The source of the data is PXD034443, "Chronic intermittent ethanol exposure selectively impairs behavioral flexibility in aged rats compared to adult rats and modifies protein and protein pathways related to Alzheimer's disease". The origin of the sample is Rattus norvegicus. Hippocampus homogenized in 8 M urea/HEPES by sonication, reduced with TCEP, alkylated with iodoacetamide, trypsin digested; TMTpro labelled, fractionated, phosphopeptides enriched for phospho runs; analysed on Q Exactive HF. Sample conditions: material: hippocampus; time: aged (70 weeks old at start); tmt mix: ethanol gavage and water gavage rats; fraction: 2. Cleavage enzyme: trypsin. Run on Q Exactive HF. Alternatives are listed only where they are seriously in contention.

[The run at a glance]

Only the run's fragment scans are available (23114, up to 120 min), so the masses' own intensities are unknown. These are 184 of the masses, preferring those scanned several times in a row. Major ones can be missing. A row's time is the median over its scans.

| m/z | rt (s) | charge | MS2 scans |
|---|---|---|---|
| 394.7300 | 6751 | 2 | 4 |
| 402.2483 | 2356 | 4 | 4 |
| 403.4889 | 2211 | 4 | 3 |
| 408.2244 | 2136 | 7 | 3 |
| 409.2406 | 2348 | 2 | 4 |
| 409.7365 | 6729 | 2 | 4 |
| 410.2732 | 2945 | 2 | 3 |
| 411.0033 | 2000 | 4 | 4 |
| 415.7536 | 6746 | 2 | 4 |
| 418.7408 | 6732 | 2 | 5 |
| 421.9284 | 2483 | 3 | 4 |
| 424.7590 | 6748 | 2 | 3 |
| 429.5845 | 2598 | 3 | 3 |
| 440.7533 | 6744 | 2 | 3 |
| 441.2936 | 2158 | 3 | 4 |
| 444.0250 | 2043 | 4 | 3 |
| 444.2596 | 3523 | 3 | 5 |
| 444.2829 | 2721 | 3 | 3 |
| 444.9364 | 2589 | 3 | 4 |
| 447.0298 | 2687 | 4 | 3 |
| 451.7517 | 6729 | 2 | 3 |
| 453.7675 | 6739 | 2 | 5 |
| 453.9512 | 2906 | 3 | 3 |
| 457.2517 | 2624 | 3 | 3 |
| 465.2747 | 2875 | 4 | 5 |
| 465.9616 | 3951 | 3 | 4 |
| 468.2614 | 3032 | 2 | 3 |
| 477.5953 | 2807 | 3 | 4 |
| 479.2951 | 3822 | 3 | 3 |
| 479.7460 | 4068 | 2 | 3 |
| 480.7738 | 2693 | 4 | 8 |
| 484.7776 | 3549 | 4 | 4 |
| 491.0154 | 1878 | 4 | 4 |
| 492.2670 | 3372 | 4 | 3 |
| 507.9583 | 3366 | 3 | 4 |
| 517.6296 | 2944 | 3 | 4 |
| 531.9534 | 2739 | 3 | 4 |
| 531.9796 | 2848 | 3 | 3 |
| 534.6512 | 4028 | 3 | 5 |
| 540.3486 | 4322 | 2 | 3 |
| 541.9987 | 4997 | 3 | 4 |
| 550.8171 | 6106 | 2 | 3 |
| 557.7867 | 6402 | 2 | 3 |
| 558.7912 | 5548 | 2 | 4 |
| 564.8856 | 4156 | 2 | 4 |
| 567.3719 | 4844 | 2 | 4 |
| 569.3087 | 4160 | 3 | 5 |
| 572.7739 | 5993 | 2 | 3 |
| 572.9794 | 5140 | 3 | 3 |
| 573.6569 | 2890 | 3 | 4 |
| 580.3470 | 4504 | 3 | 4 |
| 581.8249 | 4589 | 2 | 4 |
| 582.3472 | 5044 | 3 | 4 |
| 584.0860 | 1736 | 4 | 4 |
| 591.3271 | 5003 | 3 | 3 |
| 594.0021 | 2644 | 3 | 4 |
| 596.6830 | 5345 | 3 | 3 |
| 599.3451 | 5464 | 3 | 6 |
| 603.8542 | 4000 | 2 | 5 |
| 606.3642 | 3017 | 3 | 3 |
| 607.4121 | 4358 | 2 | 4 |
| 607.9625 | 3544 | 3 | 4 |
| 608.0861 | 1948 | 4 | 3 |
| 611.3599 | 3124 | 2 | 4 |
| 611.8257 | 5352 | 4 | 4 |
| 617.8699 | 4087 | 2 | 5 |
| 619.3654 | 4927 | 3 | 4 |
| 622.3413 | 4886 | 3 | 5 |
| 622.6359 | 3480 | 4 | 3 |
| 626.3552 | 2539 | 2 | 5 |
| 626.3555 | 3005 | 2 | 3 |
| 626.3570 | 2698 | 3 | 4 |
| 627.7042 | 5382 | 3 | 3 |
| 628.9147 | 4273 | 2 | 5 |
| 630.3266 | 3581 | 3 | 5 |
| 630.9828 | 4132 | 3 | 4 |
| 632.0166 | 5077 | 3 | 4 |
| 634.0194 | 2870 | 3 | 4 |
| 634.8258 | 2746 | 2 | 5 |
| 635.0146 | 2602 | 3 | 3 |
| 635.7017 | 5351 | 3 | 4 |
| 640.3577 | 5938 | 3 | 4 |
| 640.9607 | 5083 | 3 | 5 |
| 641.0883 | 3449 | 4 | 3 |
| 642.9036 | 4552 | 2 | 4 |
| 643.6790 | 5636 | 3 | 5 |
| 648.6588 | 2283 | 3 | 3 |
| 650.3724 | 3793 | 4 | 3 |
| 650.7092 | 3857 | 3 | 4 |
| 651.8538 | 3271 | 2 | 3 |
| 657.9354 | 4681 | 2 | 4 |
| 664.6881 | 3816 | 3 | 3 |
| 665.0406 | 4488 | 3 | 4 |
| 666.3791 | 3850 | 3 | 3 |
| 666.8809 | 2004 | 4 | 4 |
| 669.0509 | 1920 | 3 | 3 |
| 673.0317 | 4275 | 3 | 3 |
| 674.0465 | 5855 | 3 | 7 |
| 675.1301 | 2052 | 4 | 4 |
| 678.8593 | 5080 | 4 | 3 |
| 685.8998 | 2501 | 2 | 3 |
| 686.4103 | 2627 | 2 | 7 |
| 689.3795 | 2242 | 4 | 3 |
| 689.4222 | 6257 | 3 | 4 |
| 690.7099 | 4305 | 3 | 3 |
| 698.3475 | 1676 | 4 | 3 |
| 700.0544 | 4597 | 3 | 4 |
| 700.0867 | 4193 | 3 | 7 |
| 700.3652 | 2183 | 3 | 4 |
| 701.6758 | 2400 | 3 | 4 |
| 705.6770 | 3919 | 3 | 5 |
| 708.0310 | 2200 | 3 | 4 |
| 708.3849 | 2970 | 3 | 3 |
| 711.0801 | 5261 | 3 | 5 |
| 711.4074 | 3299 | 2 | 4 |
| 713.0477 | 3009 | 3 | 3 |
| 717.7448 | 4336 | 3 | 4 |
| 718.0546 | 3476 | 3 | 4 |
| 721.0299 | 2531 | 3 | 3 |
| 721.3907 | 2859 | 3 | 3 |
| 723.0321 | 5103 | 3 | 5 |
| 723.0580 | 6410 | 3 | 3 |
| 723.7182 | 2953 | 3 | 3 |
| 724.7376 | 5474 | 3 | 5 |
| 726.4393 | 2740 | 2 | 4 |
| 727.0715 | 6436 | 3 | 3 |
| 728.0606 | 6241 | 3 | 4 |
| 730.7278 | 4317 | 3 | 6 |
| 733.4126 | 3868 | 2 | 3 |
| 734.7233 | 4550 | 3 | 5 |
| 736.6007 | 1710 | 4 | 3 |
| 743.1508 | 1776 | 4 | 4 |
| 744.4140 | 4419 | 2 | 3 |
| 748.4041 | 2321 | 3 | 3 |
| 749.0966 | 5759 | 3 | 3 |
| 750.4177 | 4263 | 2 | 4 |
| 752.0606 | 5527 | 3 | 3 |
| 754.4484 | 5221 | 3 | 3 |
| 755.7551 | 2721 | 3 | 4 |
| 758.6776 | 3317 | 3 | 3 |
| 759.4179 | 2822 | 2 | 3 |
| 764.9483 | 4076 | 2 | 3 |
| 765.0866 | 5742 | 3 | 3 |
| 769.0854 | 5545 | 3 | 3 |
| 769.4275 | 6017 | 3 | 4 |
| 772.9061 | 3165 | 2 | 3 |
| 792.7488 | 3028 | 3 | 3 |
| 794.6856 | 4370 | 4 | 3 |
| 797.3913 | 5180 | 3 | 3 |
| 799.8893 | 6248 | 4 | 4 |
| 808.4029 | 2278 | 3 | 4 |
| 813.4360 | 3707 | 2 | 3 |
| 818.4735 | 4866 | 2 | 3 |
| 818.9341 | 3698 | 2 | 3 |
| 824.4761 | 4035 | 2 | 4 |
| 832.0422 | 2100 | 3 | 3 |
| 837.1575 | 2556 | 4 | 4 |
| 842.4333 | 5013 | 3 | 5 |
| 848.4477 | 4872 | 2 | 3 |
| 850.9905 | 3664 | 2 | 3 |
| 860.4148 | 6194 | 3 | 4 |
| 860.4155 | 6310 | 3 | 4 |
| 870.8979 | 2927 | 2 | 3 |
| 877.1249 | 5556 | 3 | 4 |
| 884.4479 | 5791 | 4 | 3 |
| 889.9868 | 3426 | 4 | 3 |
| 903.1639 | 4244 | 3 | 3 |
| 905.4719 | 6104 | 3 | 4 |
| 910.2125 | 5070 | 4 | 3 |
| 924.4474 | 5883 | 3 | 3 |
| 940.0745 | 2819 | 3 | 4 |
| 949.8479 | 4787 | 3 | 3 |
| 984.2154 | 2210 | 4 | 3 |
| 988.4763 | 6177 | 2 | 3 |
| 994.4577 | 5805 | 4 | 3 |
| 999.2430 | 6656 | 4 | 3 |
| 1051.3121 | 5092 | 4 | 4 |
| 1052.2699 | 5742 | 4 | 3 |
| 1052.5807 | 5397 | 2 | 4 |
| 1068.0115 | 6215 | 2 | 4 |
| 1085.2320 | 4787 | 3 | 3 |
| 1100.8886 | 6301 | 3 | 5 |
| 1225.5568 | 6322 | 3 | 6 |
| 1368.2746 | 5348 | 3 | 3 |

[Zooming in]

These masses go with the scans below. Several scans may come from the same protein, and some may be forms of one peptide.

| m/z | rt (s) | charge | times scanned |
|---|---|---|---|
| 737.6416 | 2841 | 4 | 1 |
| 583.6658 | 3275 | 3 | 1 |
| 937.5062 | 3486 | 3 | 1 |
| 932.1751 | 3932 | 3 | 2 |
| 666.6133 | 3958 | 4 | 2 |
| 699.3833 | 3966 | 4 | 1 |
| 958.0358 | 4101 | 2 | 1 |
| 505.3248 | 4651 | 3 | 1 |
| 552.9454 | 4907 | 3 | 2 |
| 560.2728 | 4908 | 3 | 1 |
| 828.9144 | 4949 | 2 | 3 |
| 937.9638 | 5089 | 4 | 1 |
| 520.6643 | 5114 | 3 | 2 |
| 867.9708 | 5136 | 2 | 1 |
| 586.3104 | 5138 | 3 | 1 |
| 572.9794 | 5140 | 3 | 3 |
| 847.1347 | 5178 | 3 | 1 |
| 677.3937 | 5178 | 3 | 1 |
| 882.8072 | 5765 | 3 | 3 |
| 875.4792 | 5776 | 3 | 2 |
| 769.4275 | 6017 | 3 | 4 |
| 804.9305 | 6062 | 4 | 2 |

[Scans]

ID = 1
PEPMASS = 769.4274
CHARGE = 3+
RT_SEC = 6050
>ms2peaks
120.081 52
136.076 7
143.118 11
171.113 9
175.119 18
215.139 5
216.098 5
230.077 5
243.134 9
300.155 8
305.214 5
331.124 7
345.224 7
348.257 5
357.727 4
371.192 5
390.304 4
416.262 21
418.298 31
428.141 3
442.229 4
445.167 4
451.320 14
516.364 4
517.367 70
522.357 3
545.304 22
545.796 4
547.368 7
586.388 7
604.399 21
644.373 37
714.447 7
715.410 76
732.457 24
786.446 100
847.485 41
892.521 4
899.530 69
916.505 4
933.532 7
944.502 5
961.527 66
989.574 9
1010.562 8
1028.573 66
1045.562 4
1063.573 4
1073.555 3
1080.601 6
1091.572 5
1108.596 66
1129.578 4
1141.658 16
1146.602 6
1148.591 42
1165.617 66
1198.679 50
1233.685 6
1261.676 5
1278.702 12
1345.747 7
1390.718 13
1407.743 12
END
Leading candidate: [TMTpro]-LVSQDNFGLELAAVEAAVR (prob. 99%)
Protein: Spectrin beta chain, non-erythrocytic 2 (Sptbn2, Q9QWN8)
Annotated peaks: 175.119 -> y1, 345.224 -> y3, 416.262 -> y4, 545.304 -> y5, 644.373 -> y6, 715.410 -> y7, 786.446 -> y8, 899.530 -> y9, 1028.573 -> y10, 1141.658 -> y11, 1198.679 -> y12, 1345.747 -> y13, 418.298 -> b1, 517.367 -> b2, 604.399 -> b3, 732.457 -> b4, 847.485 -> b5, 961.527 -> b6, 1108.596 -> b7, 1165.617 -> b8, 1278.702 -> b9, 1407.743 -> b10, 1010.562 -> y10-H2O, 586.388 -> b3-H2O, 714.447 -> b4-H2O, 944.502 -> b6-NH3, 1091.572 -> b7-NH3, 1148.591 -> b8-NH3, 1261.676 -> b9-NH3, 1390.718 -> b10-NH3, 390.304 -> a1, 933.532 -> a6, 1080.601 -> a7, 143.118 -> int GL-CO, 171.113 -> int GL, 215.139 -> int LE-CO, 216.098 -> int SQ, 230.077 -> int DN, 243.134 -> int LE, 300.155 -> int GLE, 331.124 -> int SQD, 371.192 -> int AAVE, 445.167 -> int SQDN, 120.081 -> imm(F), 305.214 -> whole tag

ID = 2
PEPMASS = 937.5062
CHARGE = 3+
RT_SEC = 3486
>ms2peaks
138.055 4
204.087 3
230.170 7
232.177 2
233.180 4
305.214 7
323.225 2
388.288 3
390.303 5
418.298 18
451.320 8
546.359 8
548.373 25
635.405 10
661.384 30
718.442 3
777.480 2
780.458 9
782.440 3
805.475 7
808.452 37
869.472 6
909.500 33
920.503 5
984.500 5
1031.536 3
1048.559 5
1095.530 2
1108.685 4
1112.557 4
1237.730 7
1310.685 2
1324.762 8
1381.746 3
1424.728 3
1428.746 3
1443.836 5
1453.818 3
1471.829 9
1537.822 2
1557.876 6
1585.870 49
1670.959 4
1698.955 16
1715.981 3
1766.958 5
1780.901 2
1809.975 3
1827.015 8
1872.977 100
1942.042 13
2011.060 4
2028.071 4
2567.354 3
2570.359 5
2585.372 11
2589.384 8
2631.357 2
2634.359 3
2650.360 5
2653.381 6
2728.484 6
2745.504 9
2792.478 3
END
Leading candidate: [TMTpro]-LK[TMTpro]EEESFNIQN[Deamidated]SM[Oxidation]SPK[TMTpro] (prob. 99%)
Protein: Chondroitin sulfate proteoglycan 5 (Cspg5, Q9ERQ6)
Annotated peaks: 451.320 -> y1, 548.373 -> y2, 635.405 -> y3, 782.440 -> y4, 869.472 -> y5, 984.500 -> y6, 1112.557 -> y7, 418.298 -> b1, 1108.685 -> b4, 1237.730 -> b5, 1324.762 -> b6, 1471.829 -> b7, 1585.870 -> b8, 1698.955 -> b9, 1827.015 -> b10, 1942.042 -> b11, 718.442 -> y4-CH4SO, 805.475 -> y5-CH4SO, 920.503 -> y6-CH4SO, 1048.559 -> y7-CH4SO, 1095.530 -> y7-NH3, 1453.818 -> b7-H2O, 1809.975 -> b10-NH3, 2011.060 -> b12-H2O, 390.303 -> a1, 1443.836 -> a7, 1557.876 -> a8, 1670.959 -> a9, 305.214 -> whole tag

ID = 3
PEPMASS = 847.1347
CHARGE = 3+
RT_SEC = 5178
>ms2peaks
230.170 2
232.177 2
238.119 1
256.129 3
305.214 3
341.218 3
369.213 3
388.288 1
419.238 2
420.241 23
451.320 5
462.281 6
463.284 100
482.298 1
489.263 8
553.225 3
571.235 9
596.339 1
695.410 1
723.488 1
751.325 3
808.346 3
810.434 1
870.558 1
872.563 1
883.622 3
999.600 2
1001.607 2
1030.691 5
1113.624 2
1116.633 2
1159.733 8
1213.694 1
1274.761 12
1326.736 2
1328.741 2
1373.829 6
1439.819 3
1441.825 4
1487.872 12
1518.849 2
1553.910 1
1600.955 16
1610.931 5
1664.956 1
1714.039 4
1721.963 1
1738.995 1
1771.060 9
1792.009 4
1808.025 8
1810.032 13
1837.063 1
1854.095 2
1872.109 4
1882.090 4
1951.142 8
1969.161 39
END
Leading candidate: [TMTpro]-DC[Trioxidation]PTGILNVDEFK[TMTpro]K[TMTpro] (prob. 90%)
Protein: Neuron-specific calcium-binding protein hippocalcin (Hpca, P84076)
Annotated peaks: 451.320 -> y1, 883.622 -> y2, 1030.691 -> y3, 1159.733 -> y4, 1274.761 -> y5, 1373.829 -> y6, 1487.872 -> y7, 1600.955 -> y8, 1714.039 -> y9, 1771.060 -> y10, 1872.109 -> y11, 1969.161 -> y12, 420.241 -> b1, 571.235 -> b2, 1854.095 -> y11-H2O, 1951.142 -> y12-H2O, 553.225 -> b2-H2O, 751.325 -> b4-H2O, 808.346 -> b5-H2O, 238.119 -> int PTG-H2O, 256.129 -> int PTG, 341.218 -> int ILN, 369.213 -> int PTGI, 482.298 -> int PTGIL, 596.339 -> int PTGILN, 305.214 -> whole tag

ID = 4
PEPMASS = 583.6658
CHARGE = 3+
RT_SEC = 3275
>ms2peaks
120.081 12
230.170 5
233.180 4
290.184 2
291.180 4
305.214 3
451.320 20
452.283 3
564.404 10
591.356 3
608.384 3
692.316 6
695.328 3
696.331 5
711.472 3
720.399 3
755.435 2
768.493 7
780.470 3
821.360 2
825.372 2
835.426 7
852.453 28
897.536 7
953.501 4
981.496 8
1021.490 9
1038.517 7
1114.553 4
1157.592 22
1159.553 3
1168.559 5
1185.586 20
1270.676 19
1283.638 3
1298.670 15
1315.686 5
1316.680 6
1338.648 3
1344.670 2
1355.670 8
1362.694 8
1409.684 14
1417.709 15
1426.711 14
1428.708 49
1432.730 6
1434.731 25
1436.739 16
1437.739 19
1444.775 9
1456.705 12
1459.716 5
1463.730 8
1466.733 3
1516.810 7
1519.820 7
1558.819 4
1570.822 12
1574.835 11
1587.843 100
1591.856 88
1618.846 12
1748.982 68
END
Leading candidate: [TMTpro]-FREDEGFIK[TMTpro] (prob. 99%)
Protein: Potassium voltage-gated channel subfamily A member 1 (Kcna1, P10499) (or a close relative)
Annotated peaks: 451.320 -> y1, 564.404 -> y2, 711.472 -> y3, 768.493 -> y4, 897.536 -> y5, 452.283 -> b1, 608.384 -> b2, 852.453 -> b4, 981.496 -> b5, 1038.517 -> b6, 1185.586 -> b7, 1298.670 -> b8, 591.356 -> b2-NH3, 720.399 -> b3-NH3, 835.426 -> b4-NH3, 1021.490 -> b6-NH3, 1168.559 -> b7-NH3, 953.501 -> a5, 1157.592 -> a7, 1270.676 -> a8, 1748.982 -> parent, 120.081 -> imm(F), 305.214 -> whole tag

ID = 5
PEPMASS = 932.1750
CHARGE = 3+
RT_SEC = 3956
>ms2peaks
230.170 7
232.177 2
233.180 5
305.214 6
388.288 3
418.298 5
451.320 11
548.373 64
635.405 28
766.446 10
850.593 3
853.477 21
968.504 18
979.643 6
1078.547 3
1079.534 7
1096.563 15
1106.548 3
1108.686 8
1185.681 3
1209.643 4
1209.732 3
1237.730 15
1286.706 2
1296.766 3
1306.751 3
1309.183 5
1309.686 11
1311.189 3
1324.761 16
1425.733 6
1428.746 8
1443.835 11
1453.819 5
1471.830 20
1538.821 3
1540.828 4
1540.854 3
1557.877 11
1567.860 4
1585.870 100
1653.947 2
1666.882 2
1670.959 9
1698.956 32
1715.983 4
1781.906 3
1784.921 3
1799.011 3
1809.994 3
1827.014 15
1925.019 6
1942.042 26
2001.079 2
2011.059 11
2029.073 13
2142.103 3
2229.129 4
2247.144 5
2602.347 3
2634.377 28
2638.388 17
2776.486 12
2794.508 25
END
Compared with scan 2, the neutral mass is about 15.99 Da lighter. Recurring here: that scan's b7, b8, b9, b10, b11, y1, y2 and y3. Shifted by that mass: that scan's y4 to 766.446, y5 to 853.477, y6 to 968.504, y7 to 1096.563.
Leading candidate: [TMTpro]-LK[TMTpro]EEESFNIQN[Deamidated]SMSPK[TMTpro] (prob. 99%)
Protein: Chondroitin sulfate proteoglycan 5 (Cspg5, Q9ERQ6)
Annotated peaks: 451.320 -> y1, 548.373 -> y2, 635.405 -> y3, 766.446 -> y4, 853.477 -> y5, 968.504 -> y6, 1096.563 -> y7, 1209.643 -> y8, 418.298 -> b1, 850.593 -> b2, 979.643 -> b3, 1108.686 -> b4, 1237.730 -> b5, 1324.761 -> b6, 1471.830 -> b7, 1585.870 -> b8, 1698.956 -> b9, 1827.014 -> b10, 1942.042 -> b11, 2029.073 -> b12, 2247.144 -> b14, 1078.547 -> y7-H2O, 1079.534 -> y7-NH3, 1306.751 -> b6-H2O, 1453.819 -> b7-H2O, 1567.860 -> b8-H2O, 1809.994 -> b10-NH3, 1925.019 -> b11-NH3, 2011.059 -> b12-H2O, 2142.103 -> b13-H2O, 2229.129 -> b14-H2O, 1209.732 -> a5, 1296.766 -> a6, 1443.835 -> a7, 1557.877 -> a8, 1670.959 -> a9, 1799.011 -> a10, 2001.079 -> a12, 2794.508 -> parent, 305.214 -> whole tag

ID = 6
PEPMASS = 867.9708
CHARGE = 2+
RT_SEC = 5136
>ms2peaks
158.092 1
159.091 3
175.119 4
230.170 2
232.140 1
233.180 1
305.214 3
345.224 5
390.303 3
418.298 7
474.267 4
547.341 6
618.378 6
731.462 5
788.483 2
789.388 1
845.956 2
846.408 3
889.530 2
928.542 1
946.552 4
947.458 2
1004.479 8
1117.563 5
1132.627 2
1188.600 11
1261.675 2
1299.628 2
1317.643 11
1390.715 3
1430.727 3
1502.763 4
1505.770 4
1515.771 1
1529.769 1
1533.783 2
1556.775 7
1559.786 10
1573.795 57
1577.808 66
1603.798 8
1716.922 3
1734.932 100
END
Leading candidate: [TMTpro]-LEALGTGWEELGR (prob. 99%)
Protein: Spectrin beta chain, non-erythrocytic 2 (Sptbn2, Q9QWN8)
Annotated peaks: 175.119 -> y1, 232.140 -> y2, 345.224 -> y3, 474.267 -> y4, 789.388 -> y6, 846.408 -> y7, 947.458 -> y8, 1004.479 -> y9, 1117.563 -> y10, 1188.600 -> y11, 1317.643 -> y12, 418.298 -> b1, 547.341 -> b2, 618.378 -> b3, 731.462 -> b4, 788.483 -> b5, 889.530 -> b6, 946.552 -> b7, 1132.627 -> b8, 1261.675 -> b9, 1390.715 -> b10, 158.092 -> y1-NH3, 1299.628 -> y12-H2O, 928.542 -> b7-H2O, 390.303 -> a1, 1734.932 -> parent, 159.091 -> imm(W), 305.214 -> whole tag

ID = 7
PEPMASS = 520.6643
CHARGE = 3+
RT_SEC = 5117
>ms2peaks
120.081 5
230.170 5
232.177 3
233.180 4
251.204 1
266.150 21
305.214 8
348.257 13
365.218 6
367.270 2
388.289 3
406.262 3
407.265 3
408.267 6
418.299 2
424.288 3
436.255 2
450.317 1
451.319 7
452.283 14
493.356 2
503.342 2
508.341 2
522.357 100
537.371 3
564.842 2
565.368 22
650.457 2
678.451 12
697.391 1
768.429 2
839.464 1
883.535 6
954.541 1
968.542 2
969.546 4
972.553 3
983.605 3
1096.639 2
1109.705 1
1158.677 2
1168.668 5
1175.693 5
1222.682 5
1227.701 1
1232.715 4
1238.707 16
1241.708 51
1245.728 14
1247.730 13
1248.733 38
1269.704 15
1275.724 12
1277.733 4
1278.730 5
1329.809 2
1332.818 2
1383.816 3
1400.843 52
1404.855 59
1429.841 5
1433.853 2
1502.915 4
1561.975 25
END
Leading candidate: unknown

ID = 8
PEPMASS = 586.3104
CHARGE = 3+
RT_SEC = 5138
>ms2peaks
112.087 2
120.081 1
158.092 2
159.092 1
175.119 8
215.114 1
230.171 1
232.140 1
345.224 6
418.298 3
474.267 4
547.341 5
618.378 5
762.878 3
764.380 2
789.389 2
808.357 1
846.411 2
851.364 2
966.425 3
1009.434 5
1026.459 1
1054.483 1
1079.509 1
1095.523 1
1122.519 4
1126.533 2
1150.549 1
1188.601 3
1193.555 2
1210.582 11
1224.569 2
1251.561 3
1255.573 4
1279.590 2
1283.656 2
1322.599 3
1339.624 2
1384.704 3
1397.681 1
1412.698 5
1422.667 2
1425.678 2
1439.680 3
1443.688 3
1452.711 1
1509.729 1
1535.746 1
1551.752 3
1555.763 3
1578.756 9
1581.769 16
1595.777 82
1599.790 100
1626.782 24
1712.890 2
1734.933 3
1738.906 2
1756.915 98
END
Leading candidate: none found

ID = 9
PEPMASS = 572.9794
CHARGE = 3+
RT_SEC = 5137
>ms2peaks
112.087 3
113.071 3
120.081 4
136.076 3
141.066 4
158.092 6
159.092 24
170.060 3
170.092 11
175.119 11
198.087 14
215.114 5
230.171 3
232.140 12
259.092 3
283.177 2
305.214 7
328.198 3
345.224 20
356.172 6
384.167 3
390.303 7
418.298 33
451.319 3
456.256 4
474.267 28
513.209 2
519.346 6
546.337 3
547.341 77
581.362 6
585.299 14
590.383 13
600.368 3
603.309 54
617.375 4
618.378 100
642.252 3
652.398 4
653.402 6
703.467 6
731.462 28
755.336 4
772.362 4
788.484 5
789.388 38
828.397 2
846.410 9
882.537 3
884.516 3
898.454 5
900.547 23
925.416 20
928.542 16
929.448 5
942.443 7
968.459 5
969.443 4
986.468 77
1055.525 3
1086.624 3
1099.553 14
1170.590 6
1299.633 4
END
Relative to scan 6, this peptide measures about 18.01 Da lighter. Shared peaks include scan 6's b4, b5, y1, y2, y3, y4, y6 and y7. Moved by the same mass: that scan's b7 to 928.542, y8 to 929.448, y9 to 986.468, y10 to 1099.553, y11 to 1170.590.
Leading candidate: [TMTpro]-LEALGT[Dehydrated]GWEELGR (prob. 90%)
Protein: Spectrin beta chain, non-erythrocytic 2 (Sptbn2, Q9QWN8)
Annotated peaks: 175.119 -> y1, 232.140 -> y2, 345.224 -> y3, 474.267 -> y4, 603.309 -> y5, 789.388 -> y6, 846.410 -> y7, 929.448 -> y8, 986.468 -> y9, 1099.553 -> y10, 1170.590 -> y11, 1299.633 -> y12, 418.298 -> b1, 547.341 -> b2, 618.378 -> b3, 731.462 -> b4, 788.484 -> b5, 928.542 -> b7, 158.092 -> y1-NH3, 215.114 -> y2-NH3, 328.198 -> y3-NH3, 456.256 -> y4-H2O, 585.299 -> y5-H2O, 772.362 -> y6-NH3, 828.397 -> y7-H2O, 968.459 -> y9-H2O, 969.443 -> y9-NH3, 600.368 -> b3-H2O, 390.303 -> a1, 519.346 -> a2, 590.383 -> a3, 703.467 -> a4, 900.547 -> a7, 113.071 -> int GT[Dehydrated]-CO, 141.066 -> int GT[Dehydrated], 198.087 -> int GT[Dehydrated]G, 259.092 -> int EE, 384.167 -> int GT[Dehydrated]GW, 112.087 -> imm(R-NH3), 159.092 -> imm(W), 305.214 -> whole tag

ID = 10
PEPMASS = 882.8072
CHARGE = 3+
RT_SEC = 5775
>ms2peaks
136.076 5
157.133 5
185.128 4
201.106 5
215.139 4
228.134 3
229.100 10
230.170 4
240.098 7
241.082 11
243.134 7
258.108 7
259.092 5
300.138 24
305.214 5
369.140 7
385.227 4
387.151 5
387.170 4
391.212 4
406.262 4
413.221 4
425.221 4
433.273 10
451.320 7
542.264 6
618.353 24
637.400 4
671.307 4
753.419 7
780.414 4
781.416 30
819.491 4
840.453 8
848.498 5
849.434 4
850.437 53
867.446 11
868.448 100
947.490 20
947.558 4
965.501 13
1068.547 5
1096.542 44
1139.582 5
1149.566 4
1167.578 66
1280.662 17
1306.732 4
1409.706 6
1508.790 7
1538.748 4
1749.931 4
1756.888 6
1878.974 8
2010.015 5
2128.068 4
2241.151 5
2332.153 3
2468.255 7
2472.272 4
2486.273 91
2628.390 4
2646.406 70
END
Leading candidate: [TMTpro]-TLGTAAAGPELAELQEMWK[TMTpro] with a sodium ion in place of a proton (+21.982 Da); the site is not settled (prob. 40%); alternatively another sequence or form (prob. 60%)
Protein: Spectrin beta chain, non-erythrocytic 2 (Sptbn2, Q9QWN8), if the peptide is right
Annotated peaks: 451.320 -> y1, 637.400 -> y2, 850.437 -> y11++, 1756.888 -> y12, 2128.068 -> y17, 2241.151 -> y18, 406.262 -> b1, 819.491 -> b6, 1508.790 -> b13, 1749.931 -> b15, 1878.974 -> b16, 2010.015 -> b17, 2646.406 -> parent, 305.214 -> whole tag

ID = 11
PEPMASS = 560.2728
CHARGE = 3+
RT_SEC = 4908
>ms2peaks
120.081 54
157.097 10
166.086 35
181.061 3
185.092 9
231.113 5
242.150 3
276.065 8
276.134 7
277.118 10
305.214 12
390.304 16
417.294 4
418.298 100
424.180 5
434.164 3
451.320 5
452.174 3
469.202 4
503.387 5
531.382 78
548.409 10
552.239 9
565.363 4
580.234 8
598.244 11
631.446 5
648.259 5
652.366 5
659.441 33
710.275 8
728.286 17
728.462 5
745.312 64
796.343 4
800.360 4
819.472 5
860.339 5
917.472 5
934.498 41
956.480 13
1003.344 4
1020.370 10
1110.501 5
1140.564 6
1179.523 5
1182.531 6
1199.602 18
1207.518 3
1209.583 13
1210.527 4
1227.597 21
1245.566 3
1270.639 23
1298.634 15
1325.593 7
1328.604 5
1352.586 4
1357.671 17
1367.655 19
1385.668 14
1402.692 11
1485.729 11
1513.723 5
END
Leading candidate: unknown

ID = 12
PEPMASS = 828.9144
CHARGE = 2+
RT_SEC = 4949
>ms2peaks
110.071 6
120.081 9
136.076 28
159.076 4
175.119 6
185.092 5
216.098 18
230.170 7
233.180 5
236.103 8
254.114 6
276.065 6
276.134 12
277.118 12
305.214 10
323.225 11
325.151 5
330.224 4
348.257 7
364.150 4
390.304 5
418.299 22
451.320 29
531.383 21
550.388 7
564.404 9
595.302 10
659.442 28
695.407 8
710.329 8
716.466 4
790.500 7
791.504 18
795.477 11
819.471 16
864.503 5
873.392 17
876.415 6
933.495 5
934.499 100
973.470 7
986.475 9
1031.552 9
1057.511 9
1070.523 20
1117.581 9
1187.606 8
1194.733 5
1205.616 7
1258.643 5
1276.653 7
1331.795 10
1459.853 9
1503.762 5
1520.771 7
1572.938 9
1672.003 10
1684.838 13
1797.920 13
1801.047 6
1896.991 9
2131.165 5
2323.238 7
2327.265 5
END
Leading candidate: [TMTpro]-LLQC[Carbamidomethyl]DPSSASQF (prob. 99%)
Protein: Neuron-specific calcium-binding protein hippocalcin (Hpca, P84076) (or a close relative)
Annotated peaks: 418.299 -> b1, 531.383 -> b2, 659.442 -> b3, 819.471 -> b4, 934.499 -> b5, 1031.552 -> b6, 1205.616 -> b8, 1276.653 -> b9, 276.134 -> y2-H2O, 277.118 -> y2-NH3, 364.150 -> y3-NH3, 1187.606 -> b8-H2O, 1258.643 -> b9-H2O, 390.304 -> a1, 120.081 -> imm(F), 305.214 -> whole tag

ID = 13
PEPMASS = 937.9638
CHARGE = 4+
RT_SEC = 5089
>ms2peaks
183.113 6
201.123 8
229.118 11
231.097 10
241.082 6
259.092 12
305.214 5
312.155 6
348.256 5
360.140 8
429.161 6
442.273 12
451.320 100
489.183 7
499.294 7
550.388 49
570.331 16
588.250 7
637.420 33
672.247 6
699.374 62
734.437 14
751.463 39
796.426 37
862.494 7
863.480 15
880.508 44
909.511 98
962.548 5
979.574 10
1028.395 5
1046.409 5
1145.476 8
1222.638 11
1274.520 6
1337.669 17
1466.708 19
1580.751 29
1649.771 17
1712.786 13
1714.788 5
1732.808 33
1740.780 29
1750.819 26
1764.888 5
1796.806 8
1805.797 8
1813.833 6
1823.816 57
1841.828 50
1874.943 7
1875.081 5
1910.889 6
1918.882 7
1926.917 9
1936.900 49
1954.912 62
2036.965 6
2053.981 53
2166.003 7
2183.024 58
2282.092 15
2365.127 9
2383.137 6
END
Leading candidate: [TMTpro]-HGAEPLPSEDENC[Carbamidomethyl]TLVEVTEEEVENSVK[TMTpro] (prob. 99%)
Protein: Calcium/calmodulin-dependent protein kinase kinase 2 (Camkk2, O88831)
Annotated peaks: 451.320 -> y1, 550.388 -> y2, 637.420 -> y3, 751.463 -> y4, 880.508 -> y5, 979.574 -> y6, 442.273 -> b1, 499.294 -> b2, 570.331 -> b3, 699.374 -> b4, 796.426 -> b5, 909.511 -> b6, 1222.638 -> b9, 1337.669 -> b10, 1466.708 -> b11, 1580.751 -> b12, 1740.780 -> b13, 1841.828 -> b14, 1954.912 -> b15, 2053.981 -> b16, 2183.024 -> b17, 2282.092 -> b18, 2383.137 -> b19, 1649.771 -> b27++, 734.437 -> y4-NH3, 862.494 -> y5-H2O, 863.480 -> y5-NH3, 962.548 -> y6-NH3, 1823.816 -> b14-H2O, 1936.900 -> b15-H2O, 2036.965 -> b16-NH3, 2166.003 -> b17-NH3, 2365.127 -> b19-H2O, 1712.786 -> a13, 1813.833 -> a14, 1926.917 -> a15, 183.113 -> int VT-H2O, 201.123 -> int VT, 229.118 -> int VE, 231.097 -> int TE, 241.082 -> int EE-H2O, 259.092 -> int EE, 360.140 -> int TEE, 429.161 -> int PSED, 489.183 -> int TEEE, 672.247 -> int PSEDEN, 305.214 -> whole tag

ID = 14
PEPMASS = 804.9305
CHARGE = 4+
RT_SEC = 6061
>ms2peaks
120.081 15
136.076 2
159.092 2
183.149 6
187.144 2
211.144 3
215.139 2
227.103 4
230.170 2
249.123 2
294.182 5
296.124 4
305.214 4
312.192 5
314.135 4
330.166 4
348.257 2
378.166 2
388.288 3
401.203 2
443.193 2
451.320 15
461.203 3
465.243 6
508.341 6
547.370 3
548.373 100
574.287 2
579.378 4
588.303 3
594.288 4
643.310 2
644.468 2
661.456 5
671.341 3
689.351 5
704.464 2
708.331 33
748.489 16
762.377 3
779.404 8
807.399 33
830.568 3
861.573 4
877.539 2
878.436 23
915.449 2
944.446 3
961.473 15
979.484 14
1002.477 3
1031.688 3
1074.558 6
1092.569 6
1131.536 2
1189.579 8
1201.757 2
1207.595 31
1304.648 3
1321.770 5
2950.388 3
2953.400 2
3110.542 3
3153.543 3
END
Leading candidate: [TMTpro]-C[Carbamidomethyl]ENVATLDPITFETPESFISLPK[TMTpro] (prob. 99%)
Protein: Neurexin-1 (Nrxn1, Q63372)
Annotated peaks: 451.320 -> y1, 548.373 -> y2, 661.456 -> y3, 748.489 -> y4, 861.573 -> y5, 1321.770 -> y9, 465.243 -> b1, 594.288 -> b2, 708.331 -> b3, 807.399 -> b4, 878.436 -> b5, 979.484 -> b6, 1092.569 -> b7, 1207.595 -> b8, 1304.648 -> b9, 961.473 -> b6-H2O, 1074.558 -> b7-H2O, 1189.579 -> b8-H2O, 779.404 -> a4, 183.149 -> int PI-CO, 187.144 -> int TL-CO, 211.144 -> int PI, 215.139 -> int TL, 227.103 -> int PE, 249.123 -> int TF, 294.182 -> int PIT-H2O, 296.124 -> int PES-H2O, 312.192 -> int PIT, 314.135 -> int PES, 330.166 -> int TLD, 378.166 -> int TFE, 401.203 -> int ATLD, 461.203 -> int PESF, 574.287 -> int PESFI, 588.303 -> int PITFE, 689.351 -> int PITFET, 120.081 -> imm(F), 305.214 -> whole tag

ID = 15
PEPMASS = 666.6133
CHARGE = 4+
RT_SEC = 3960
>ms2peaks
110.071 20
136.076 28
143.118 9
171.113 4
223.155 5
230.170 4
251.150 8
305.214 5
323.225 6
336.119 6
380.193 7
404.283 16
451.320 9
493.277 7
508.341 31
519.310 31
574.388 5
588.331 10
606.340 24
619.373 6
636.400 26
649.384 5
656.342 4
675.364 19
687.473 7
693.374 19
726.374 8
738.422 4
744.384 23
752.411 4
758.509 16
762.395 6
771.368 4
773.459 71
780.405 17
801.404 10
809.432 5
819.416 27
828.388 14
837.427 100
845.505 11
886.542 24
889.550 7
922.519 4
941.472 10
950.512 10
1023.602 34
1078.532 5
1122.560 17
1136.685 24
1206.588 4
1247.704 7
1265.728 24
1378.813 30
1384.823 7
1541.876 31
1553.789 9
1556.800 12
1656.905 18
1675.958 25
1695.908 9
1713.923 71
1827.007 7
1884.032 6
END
Leading candidate: [TMTpro]-VDSSSGLGDYLELHIHQGK[TMTpro] (prob. 99%)
Protein: Neurexin-1 (Nrxn1, Q63372)
Annotated peaks: 451.320 -> y1, 508.341 -> y2, 636.400 -> y3, 773.459 -> y4, 886.542 -> y5, 1023.602 -> y6, 1136.685 -> y7, 1265.728 -> y8, 1378.813 -> y9, 1541.876 -> y10, 1656.905 -> y11, 1713.923 -> y12, 1827.007 -> y13, 1884.032 -> y14, 404.283 -> b1, 519.310 -> b2, 606.340 -> b3, 693.374 -> b4, 780.405 -> b5, 837.427 -> b6, 950.512 -> b7, 1122.560 -> b9, 619.373 -> y3-NH3, 1695.908 -> y12-H2O, 588.331 -> b3-H2O, 675.364 -> b4-H2O, 762.395 -> b5-H2O, 819.416 -> b6-H2O, 752.411 -> a5, 809.432 -> a6, 922.519 -> a7, 143.118 -> int GL-CO, 171.113 -> int GL, 223.155 -> int LH-CO, 251.150 -> int LH, 336.119 -> int GDY, 380.193 -> int ELH, 493.277 -> int LELH, 110.071 -> imm(H), 136.076 -> imm(Y), 305.214 -> whole tag

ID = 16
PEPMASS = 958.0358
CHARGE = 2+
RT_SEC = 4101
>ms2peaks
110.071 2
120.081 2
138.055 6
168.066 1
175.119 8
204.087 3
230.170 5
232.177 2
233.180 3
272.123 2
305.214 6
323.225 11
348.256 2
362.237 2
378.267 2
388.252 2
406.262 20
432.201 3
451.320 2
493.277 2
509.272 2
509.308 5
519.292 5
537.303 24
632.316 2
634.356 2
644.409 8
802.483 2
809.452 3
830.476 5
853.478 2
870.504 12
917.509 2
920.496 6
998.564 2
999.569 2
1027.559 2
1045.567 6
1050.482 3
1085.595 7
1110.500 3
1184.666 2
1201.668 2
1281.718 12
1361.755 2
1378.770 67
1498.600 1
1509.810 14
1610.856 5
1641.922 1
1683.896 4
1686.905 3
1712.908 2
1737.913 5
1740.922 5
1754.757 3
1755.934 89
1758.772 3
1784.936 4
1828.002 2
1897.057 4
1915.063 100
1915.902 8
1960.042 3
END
Leading candidate: [TMTpro]-TMPPVSQPEGSIVLR (prob. 99%)
Protein: Spectrin beta chain, non-erythrocytic 2 (Sptbn2, Q9QWN8)
Annotated peaks: 175.119 -> y1, 644.409 -> y6, 870.504 -> y8, 998.564 -> y9, 1085.595 -> y10, 1184.666 -> y11, 1281.718 -> y12, 1378.770 -> y13, 1509.810 -> y14, 406.262 -> b1, 537.303 -> b2, 634.356 -> b3, 830.476 -> b5, 917.509 -> b6, 1045.567 -> b7, 853.478 -> y8-NH3, 1361.755 -> y13-NH3, 519.292 -> b2-H2O, 1027.559 -> b7-H2O, 1610.856 -> b13-NH3, 378.267 -> a1, 509.308 -> a2, 802.483 -> a5, 1915.063 -> parent, 509.272 -> int PPVSQ, 305.214 -> whole tag, 999.569 -> y9 13C

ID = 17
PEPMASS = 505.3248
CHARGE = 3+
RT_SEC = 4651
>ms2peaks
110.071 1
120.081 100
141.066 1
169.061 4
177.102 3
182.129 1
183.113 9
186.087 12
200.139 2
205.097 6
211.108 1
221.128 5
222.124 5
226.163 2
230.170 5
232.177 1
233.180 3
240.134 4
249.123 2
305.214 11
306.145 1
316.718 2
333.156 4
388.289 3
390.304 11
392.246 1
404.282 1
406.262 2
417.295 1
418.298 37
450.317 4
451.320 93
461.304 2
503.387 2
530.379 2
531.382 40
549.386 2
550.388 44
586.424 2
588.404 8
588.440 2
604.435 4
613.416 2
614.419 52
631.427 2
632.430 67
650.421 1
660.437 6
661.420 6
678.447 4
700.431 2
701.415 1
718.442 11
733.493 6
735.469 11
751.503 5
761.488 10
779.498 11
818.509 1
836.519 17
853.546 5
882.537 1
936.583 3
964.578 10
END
Leading candidate: [TMTpro]-ILTFGQVK[TMTpro] (prob. 99%)
Protein: Phosphatidylserine decarboxylase proenzyme, mitochondrial (Pisd, D3ZAW2)
Annotated peaks: 451.320 -> y1, 226.163 -> y1++, 550.388 -> y2, 678.447 -> y3, 735.469 -> y4, 882.537 -> y5, 418.298 -> b1, 531.382 -> b2, 632.430 -> b3, 779.498 -> b4, 836.519 -> b5, 964.578 -> b6, 660.437 -> y3-H2O, 661.420 -> y3-NH3, 718.442 -> y4-NH3, 614.419 -> b3-H2O, 761.488 -> b4-H2O, 818.509 -> b5-H2O, 390.304 -> a1, 503.387 -> a2, 604.435 -> a3, 751.503 -> a4, 936.583 -> a6, 177.102 -> int FG-CO, 186.087 -> int GQ, 205.097 -> int FG, 221.128 -> int TF-CO, 249.123 -> int TF, 306.145 -> int TFG, 333.156 -> int FGQ, 120.081 -> imm(F), 305.214 -> whole tag

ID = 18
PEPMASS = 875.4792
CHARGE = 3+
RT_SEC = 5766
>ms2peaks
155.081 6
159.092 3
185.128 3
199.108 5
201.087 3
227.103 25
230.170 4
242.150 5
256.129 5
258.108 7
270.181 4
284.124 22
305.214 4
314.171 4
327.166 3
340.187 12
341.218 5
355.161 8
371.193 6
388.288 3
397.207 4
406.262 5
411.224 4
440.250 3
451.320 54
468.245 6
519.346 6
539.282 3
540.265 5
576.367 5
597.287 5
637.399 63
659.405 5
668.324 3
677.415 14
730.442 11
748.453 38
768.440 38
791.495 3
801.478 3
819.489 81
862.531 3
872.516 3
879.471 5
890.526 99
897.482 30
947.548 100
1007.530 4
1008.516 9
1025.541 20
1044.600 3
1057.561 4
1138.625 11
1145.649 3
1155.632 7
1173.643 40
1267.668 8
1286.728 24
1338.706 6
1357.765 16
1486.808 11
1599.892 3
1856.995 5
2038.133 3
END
Leading candidate: [TMTpro]-TLGTAAAGPELAELQEMWK[TMTpro] (prob. 99%)
Protein: Spectrin beta chain, non-erythrocytic 2 (Sptbn2, Q9QWN8)
Annotated peaks: 451.320 -> y1, 637.399 -> y2, 768.440 -> y3, 897.482 -> y4, 1025.541 -> y5, 1138.625 -> y6, 1267.668 -> y7, 1338.706 -> y8, 406.262 -> b1, 519.346 -> b2, 576.367 -> b3, 677.415 -> b4, 748.453 -> b5, 819.489 -> b6, 890.526 -> b7, 947.548 -> b8, 1044.600 -> b9, 1173.643 -> b10, 1286.728 -> b11, 1357.765 -> b12, 1486.808 -> b13, 1599.892 -> b14, 1856.995 -> b16, 879.471 -> y4-H2O, 1007.530 -> y5-H2O, 1008.516 -> y5-NH3, 659.405 -> b4-H2O, 730.442 -> b5-H2O, 801.478 -> b6-H2O, 872.516 -> b7-H2O, 1155.632 -> b10-H2O, 791.495 -> a6, 862.531 -> a7, 1145.649 -> a10, 155.081 -> int GP, 185.128 -> int LA, 199.108 -> int PE-CO, 201.087 -> int AE, 227.103 -> int PE, 242.150 -> int LQ, 258.108 -> int QE, 284.124 -> int GPE, 314.171 -> int ELA, 340.187 -> int PEL, 355.161 -> int AGPE, 371.193 -> int ELQ, 397.207 -> int GPEL, 411.224 -> int PELA, 540.265 -> int PELAE, 159.092 -> imm(W), 305.214 -> whole tag

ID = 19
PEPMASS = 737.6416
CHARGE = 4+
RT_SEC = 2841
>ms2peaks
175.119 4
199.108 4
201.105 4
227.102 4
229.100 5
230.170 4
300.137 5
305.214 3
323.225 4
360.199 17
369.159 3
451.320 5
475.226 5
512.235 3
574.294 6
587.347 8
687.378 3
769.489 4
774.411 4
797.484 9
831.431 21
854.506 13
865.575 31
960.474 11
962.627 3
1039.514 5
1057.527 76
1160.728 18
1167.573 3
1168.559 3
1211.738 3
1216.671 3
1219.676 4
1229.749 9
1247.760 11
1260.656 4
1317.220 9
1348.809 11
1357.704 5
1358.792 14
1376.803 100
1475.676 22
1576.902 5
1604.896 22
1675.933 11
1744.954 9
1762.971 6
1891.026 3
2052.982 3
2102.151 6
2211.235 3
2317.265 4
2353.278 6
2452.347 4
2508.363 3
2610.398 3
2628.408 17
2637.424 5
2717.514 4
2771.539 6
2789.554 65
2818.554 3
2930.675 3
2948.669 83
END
Leading candidate: [TMTpro]-K[TMTpro]QPPTSEPMASQPEGSLVDGQR (prob. 99%)
Protein: Spectrin beta chain, non-erythrocytic 2 (Sptbn2, Q9QWN8)
Annotated peaks: 175.119 -> y1, 360.199 -> y3, 475.226 -> y4, 574.294 -> y5, 687.378 -> y6, 774.411 -> y7, 831.431 -> y8, 960.474 -> y9, 1057.527 -> y10, 865.575 -> b2, 962.627 -> b3, 1160.728 -> b5, 1247.760 -> b6, 1376.803 -> b7, 1604.896 -> b9, 1675.933 -> b10, 1762.971 -> b11, 1891.026 -> b12, 1039.514 -> y10-H2O, 1167.573 -> y11-H2O, 1168.559 -> y11-NH3, 1229.749 -> b6-H2O, 1358.792 -> b7-H2O, 1744.954 -> b11-H2O, 1348.809 -> a7, 1576.902 -> a9, 199.108 -> int PT, 201.105 -> int PM-CO, 227.102 -> int EP, 229.100 -> int PM, 300.137 -> int PMA, 512.235 -> int PPTSE, 305.214 -> whole tag

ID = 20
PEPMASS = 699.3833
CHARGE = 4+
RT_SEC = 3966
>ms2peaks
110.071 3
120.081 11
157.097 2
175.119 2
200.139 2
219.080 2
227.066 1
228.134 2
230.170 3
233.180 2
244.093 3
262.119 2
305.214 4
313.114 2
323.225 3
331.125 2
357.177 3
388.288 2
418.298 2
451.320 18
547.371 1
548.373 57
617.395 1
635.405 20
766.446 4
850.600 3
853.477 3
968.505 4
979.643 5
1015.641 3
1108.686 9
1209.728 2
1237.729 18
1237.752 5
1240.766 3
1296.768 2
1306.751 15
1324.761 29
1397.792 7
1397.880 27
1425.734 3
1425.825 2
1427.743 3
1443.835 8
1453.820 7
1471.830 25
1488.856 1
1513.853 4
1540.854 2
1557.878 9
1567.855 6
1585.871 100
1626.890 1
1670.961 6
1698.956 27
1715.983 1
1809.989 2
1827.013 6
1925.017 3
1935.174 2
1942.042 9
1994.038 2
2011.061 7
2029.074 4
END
The same neutral mass as scan 5, at another charge and at about the same time. Shared peaks include that scan's b11, b12, y1, y2, y3, y4, y5 and y6.
Leading candidate: [TMTpro]-LK[TMTpro]EEESFNIQN[Deamidated]SMSPK[TMTpro] (prob. 99%)
Protein: Chondroitin sulfate proteoglycan 5 (Cspg5, Q9ERQ6)
Annotated peaks: 451.320 -> y1, 548.373 -> y2, 635.405 -> y3, 766.446 -> y4, 853.477 -> y5, 968.505 -> y6, 418.298 -> b1, 850.600 -> b2, 979.643 -> b3, 1108.686 -> b4, 1237.729 -> b5, 1324.761 -> b6, 1471.830 -> b7, 1585.871 -> b8, 1698.956 -> b9, 1827.013 -> b10, 1942.042 -> b11, 2029.074 -> b12, 617.395 -> y3-H2O, 1306.751 -> b6-H2O, 1453.820 -> b7-H2O, 1567.855 -> b8-H2O, 1809.989 -> b10-NH3, 1925.017 -> b11-NH3, 2011.061 -> b12-H2O, 1209.728 -> a5, 1296.768 -> a6, 1443.835 -> a7, 1557.878 -> a8, 1670.961 -> a9, 200.139 -> int NI-CO, 219.080 -> int SM, 228.134 -> int NI, 244.093 -> int QN[Deamidated], 262.119 -> int FN, 313.114 -> int QN[Deamidated]S-H2O, 331.125 -> int QN[Deamidated]S, 357.177 -> int IQN[Deamidated], 120.081 -> imm(F), 305.214 -> whole tag

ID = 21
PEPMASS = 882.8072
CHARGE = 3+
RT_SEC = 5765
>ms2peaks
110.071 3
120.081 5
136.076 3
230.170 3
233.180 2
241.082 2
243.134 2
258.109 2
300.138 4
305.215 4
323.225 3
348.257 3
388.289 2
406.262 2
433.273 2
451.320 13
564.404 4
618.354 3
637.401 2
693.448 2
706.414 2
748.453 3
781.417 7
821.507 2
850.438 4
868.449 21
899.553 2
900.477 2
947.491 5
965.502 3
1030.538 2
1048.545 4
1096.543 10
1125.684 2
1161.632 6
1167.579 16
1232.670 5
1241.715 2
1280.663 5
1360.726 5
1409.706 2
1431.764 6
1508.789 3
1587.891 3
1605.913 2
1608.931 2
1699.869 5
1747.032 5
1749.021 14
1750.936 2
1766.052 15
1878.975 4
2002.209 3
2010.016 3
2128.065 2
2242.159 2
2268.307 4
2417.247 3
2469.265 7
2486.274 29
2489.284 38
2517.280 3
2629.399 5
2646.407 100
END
Leading candidate: [TMTpro]-TLGTAAAGPELAELQEMWK[TMTpro] and a sodium ion in place of a proton (+21.982 Da), position not fixed by the fragments (prob. 40%); alternatively another sequence or form (prob. 60%)
Protein: Spectrin beta chain, non-erythrocytic 2 (Sptbn2, Q9QWN8), if the peptide is right
Annotated peaks: 451.320 -> y1, 637.401 -> y2, 1699.869 -> y11, 850.438 -> y11++, 2128.065 -> y17, 406.262 -> b1, 748.453 -> b5, 1508.789 -> b13, 1878.975 -> b16, 2010.016 -> b17, 2646.407 -> parent, 305.215 -> whole tag

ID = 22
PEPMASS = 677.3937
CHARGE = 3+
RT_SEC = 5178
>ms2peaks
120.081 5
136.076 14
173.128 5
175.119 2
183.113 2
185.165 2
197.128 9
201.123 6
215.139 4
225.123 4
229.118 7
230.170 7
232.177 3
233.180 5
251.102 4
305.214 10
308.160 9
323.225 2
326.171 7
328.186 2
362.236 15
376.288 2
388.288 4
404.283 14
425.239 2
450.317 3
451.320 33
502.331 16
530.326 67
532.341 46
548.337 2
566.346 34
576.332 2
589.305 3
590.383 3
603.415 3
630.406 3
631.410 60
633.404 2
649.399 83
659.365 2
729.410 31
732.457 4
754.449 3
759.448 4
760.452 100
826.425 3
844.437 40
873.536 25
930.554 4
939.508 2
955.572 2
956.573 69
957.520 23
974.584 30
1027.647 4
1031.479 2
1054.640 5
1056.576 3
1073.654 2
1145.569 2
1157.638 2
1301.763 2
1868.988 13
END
Leading candidate: [TMTpro]-VQVELTVLDYDK[TMTpro] (prob. 99%)
Protein: Synaptotagmin-5 (Syt5, P47861)
Annotated peaks: 451.320 -> y1, 566.346 -> y2, 729.410 -> y3, 844.437 -> y4, 957.520 -> y5, 1157.638 -> y7, 404.283 -> b1, 532.341 -> b2, 631.410 -> b3, 760.452 -> b4, 873.536 -> b5, 974.584 -> b6, 1073.654 -> b7, 1301.763 -> b9, 548.337 -> y2-H2O, 826.425 -> y4-H2O, 939.508 -> y5-H2O, 956.573 -> b6-H2O, 376.288 -> a1, 603.415 -> a3, 732.457 -> a4, 173.128 -> int TV-CO, 183.113 -> int TV-H2O, 197.128 -> int LT-H2O, 201.123 -> int TV, 215.139 -> int LT, 229.118 -> int VE, 328.186 -> int VLD, 136.076 -> imm(Y), 305.214 -> whole tag

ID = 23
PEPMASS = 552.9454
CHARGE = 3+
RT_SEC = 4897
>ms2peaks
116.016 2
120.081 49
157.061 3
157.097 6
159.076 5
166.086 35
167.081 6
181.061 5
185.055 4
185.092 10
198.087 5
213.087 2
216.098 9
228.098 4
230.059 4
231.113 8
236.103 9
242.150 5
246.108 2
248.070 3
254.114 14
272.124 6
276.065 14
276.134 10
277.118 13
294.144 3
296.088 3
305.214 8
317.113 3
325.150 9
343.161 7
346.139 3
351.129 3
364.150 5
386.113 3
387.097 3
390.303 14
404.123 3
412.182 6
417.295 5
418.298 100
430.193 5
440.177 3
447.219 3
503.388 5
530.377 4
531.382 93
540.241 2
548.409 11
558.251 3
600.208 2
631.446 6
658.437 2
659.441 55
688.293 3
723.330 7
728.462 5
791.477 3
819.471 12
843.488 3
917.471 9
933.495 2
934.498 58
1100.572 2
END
The same neutral mass as scan 12, at another charge. Recurring here: scan 12's b1, b2, b3, b4 and b5.
Leading candidate: [TMTpro]-LLQC[Carbamidomethyl]DPSSASQF (prob. 99%)
Protein: Neuron-specific calcium-binding protein hippocalcin (Hpca, P84076) (or a close relative)
Annotated peaks: 166.086 -> y1, 294.144 -> y2, 723.330 -> y7, 418.298 -> b1, 531.382 -> b2, 659.441 -> b3, 819.471 -> b4, 934.498 -> b5, 276.134 -> y2-H2O, 277.118 -> y2-NH3, 364.150 -> y3-NH3, 917.471 -> b5-NH3, 1100.572 -> b7-H2O, 390.303 -> a1, 503.388 -> a2, 631.446 -> a3, 791.477 -> a4, 157.097 -> int PS-CO, 159.076 -> int SA, 167.081 -> int PS-H2O, 185.092 -> int PS, 198.087 -> int SQ-H2O, 213.087 -> int DP, 216.098 -> int SQ, 228.098 -> int SSA-H2O, 242.150 -> int LQ, 246.108 -> int SSA, 248.070 -> int C[Carbamidomethyl]D-CO, 254.114 -> int PSS-H2O, 272.124 -> int PSS, 276.065 -> int C[Carbamidomethyl]D, 343.161 -> int PSSA, 404.123 -> int QC[Carbamidomethyl]D, 430.193 -> int PSSAS, 558.251 -> int PSSASQ, 120.081 -> imm(F), 305.214 -> whole tag

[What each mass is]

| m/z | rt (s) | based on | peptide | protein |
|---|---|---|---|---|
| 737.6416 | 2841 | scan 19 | [TMTpro]-K[TMTpro]QPPTSEPMASQPEGSLVDGQR | Sptbn2 |
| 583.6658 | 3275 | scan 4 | [TMTpro]-FREDEGFIK[TMTpro] | Kcna1 (or a close relative) |
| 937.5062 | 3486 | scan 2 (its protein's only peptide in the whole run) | [TMTpro]-LK[TMTpro]EEESFNIQN[Deamidated]SM[Oxidation]SPK[TMTpro] | Cspg5 (rests on one peptide) |
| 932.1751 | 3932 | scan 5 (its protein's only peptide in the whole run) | [TMTpro]-LK[TMTpro]EEESFNIQN[Deamidated]SMSPK[TMTpro] | Cspg5 (rests on one peptide) |
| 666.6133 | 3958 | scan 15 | [TMTpro]-VDSSSGLGDYLELHIHQGK[TMTpro] | Nrxn1 |
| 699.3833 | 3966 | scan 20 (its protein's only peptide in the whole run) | [TMTpro]-LK[TMTpro]EEESFNIQN[Deamidated]SMSPK[TMTpro] | Cspg5 (rests on one peptide) |
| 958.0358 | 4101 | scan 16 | [TMTpro]-TMPPVSQPEGSIVLR | Sptbn2 |
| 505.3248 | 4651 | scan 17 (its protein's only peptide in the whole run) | [TMTpro]-ILTFGQVK[TMTpro] | Pisd (rests on one peptide) |
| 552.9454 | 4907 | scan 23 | [TMTpro]-LLQC[Carbamidomethyl]DPSSASQF | Hpca (or a close relative) |
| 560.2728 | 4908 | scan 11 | unlabelled | - |
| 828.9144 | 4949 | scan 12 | [TMTpro]-LLQC[Carbamidomethyl]DPSSASQF | Hpca (or a close relative) |
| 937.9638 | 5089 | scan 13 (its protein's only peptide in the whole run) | [TMTpro]-HGAEPLPSEDENC[Carbamidomethyl]TLVEVTEEEVENSVK[TMTpro] | Camkk2 (rests on one peptide) |
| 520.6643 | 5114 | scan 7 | unlabelled | - |
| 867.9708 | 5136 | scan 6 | [TMTpro]-LEALGTGWEELGR | Sptbn2 |
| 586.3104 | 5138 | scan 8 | unlabelled | - |
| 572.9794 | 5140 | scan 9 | [TMTpro]-LEALGT[Dehydrated]GWEELGR | Sptbn2 |
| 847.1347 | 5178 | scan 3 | [TMTpro]-DC[Trioxidation]PTGILNVDEFK[TMTpro]K[TMTpro] | Hpca |
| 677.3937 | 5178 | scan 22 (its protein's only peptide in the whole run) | [TMTpro]-VQVELTVLDYDK[TMTpro] | Syt5 (rests on one peptide) |
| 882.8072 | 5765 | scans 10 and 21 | [TMTpro]-TLGTAAAGPELAELQEMWK[TMTpro] with a sodium ion in place of a proton (+21.982 Da) (unlocalised) (only a guess) | Sptbn2, if the peptide is right |
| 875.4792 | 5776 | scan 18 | [TMTpro]-TLGTAAAGPELAELQEMWK[TMTpro] | Sptbn2 |
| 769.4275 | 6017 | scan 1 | [TMTpro]-LVSQDNFGLELAAVEAAVR | Sptbn2 |
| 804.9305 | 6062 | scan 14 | [TMTpro]-C[Carbamidomethyl]ENVATLDPITFETPESFISLPK[TMTpro] | Nrxn1 |

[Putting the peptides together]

- Scans 1, 6, 9, 16, 18 and 19: 5 peptides of Spectrin beta chain, non-erythrocytic 2 (Sptbn2, Q9QWN8). These scans cover residues 447-465, 1147-1159, 1553-1571, 2096-2117 and 2354-2368 of its 2388 residues. Scans 10 and 21 may belong here too.
- Scans 3, 12 and 23: 2 peptides of Neuron-specific calcium-binding protein hippocalcin (Hpca, P84076). These scans cover residues 37-50 and 182-193 of its 193 residues. 1 of the peptides could also come from a close relative.
- Scans 14 and 15: 2 peptides of Neurexin-1 (Nrxn1, Q63372). These scans cover residues 496-518 and 1191-1209 of its 1530 residues.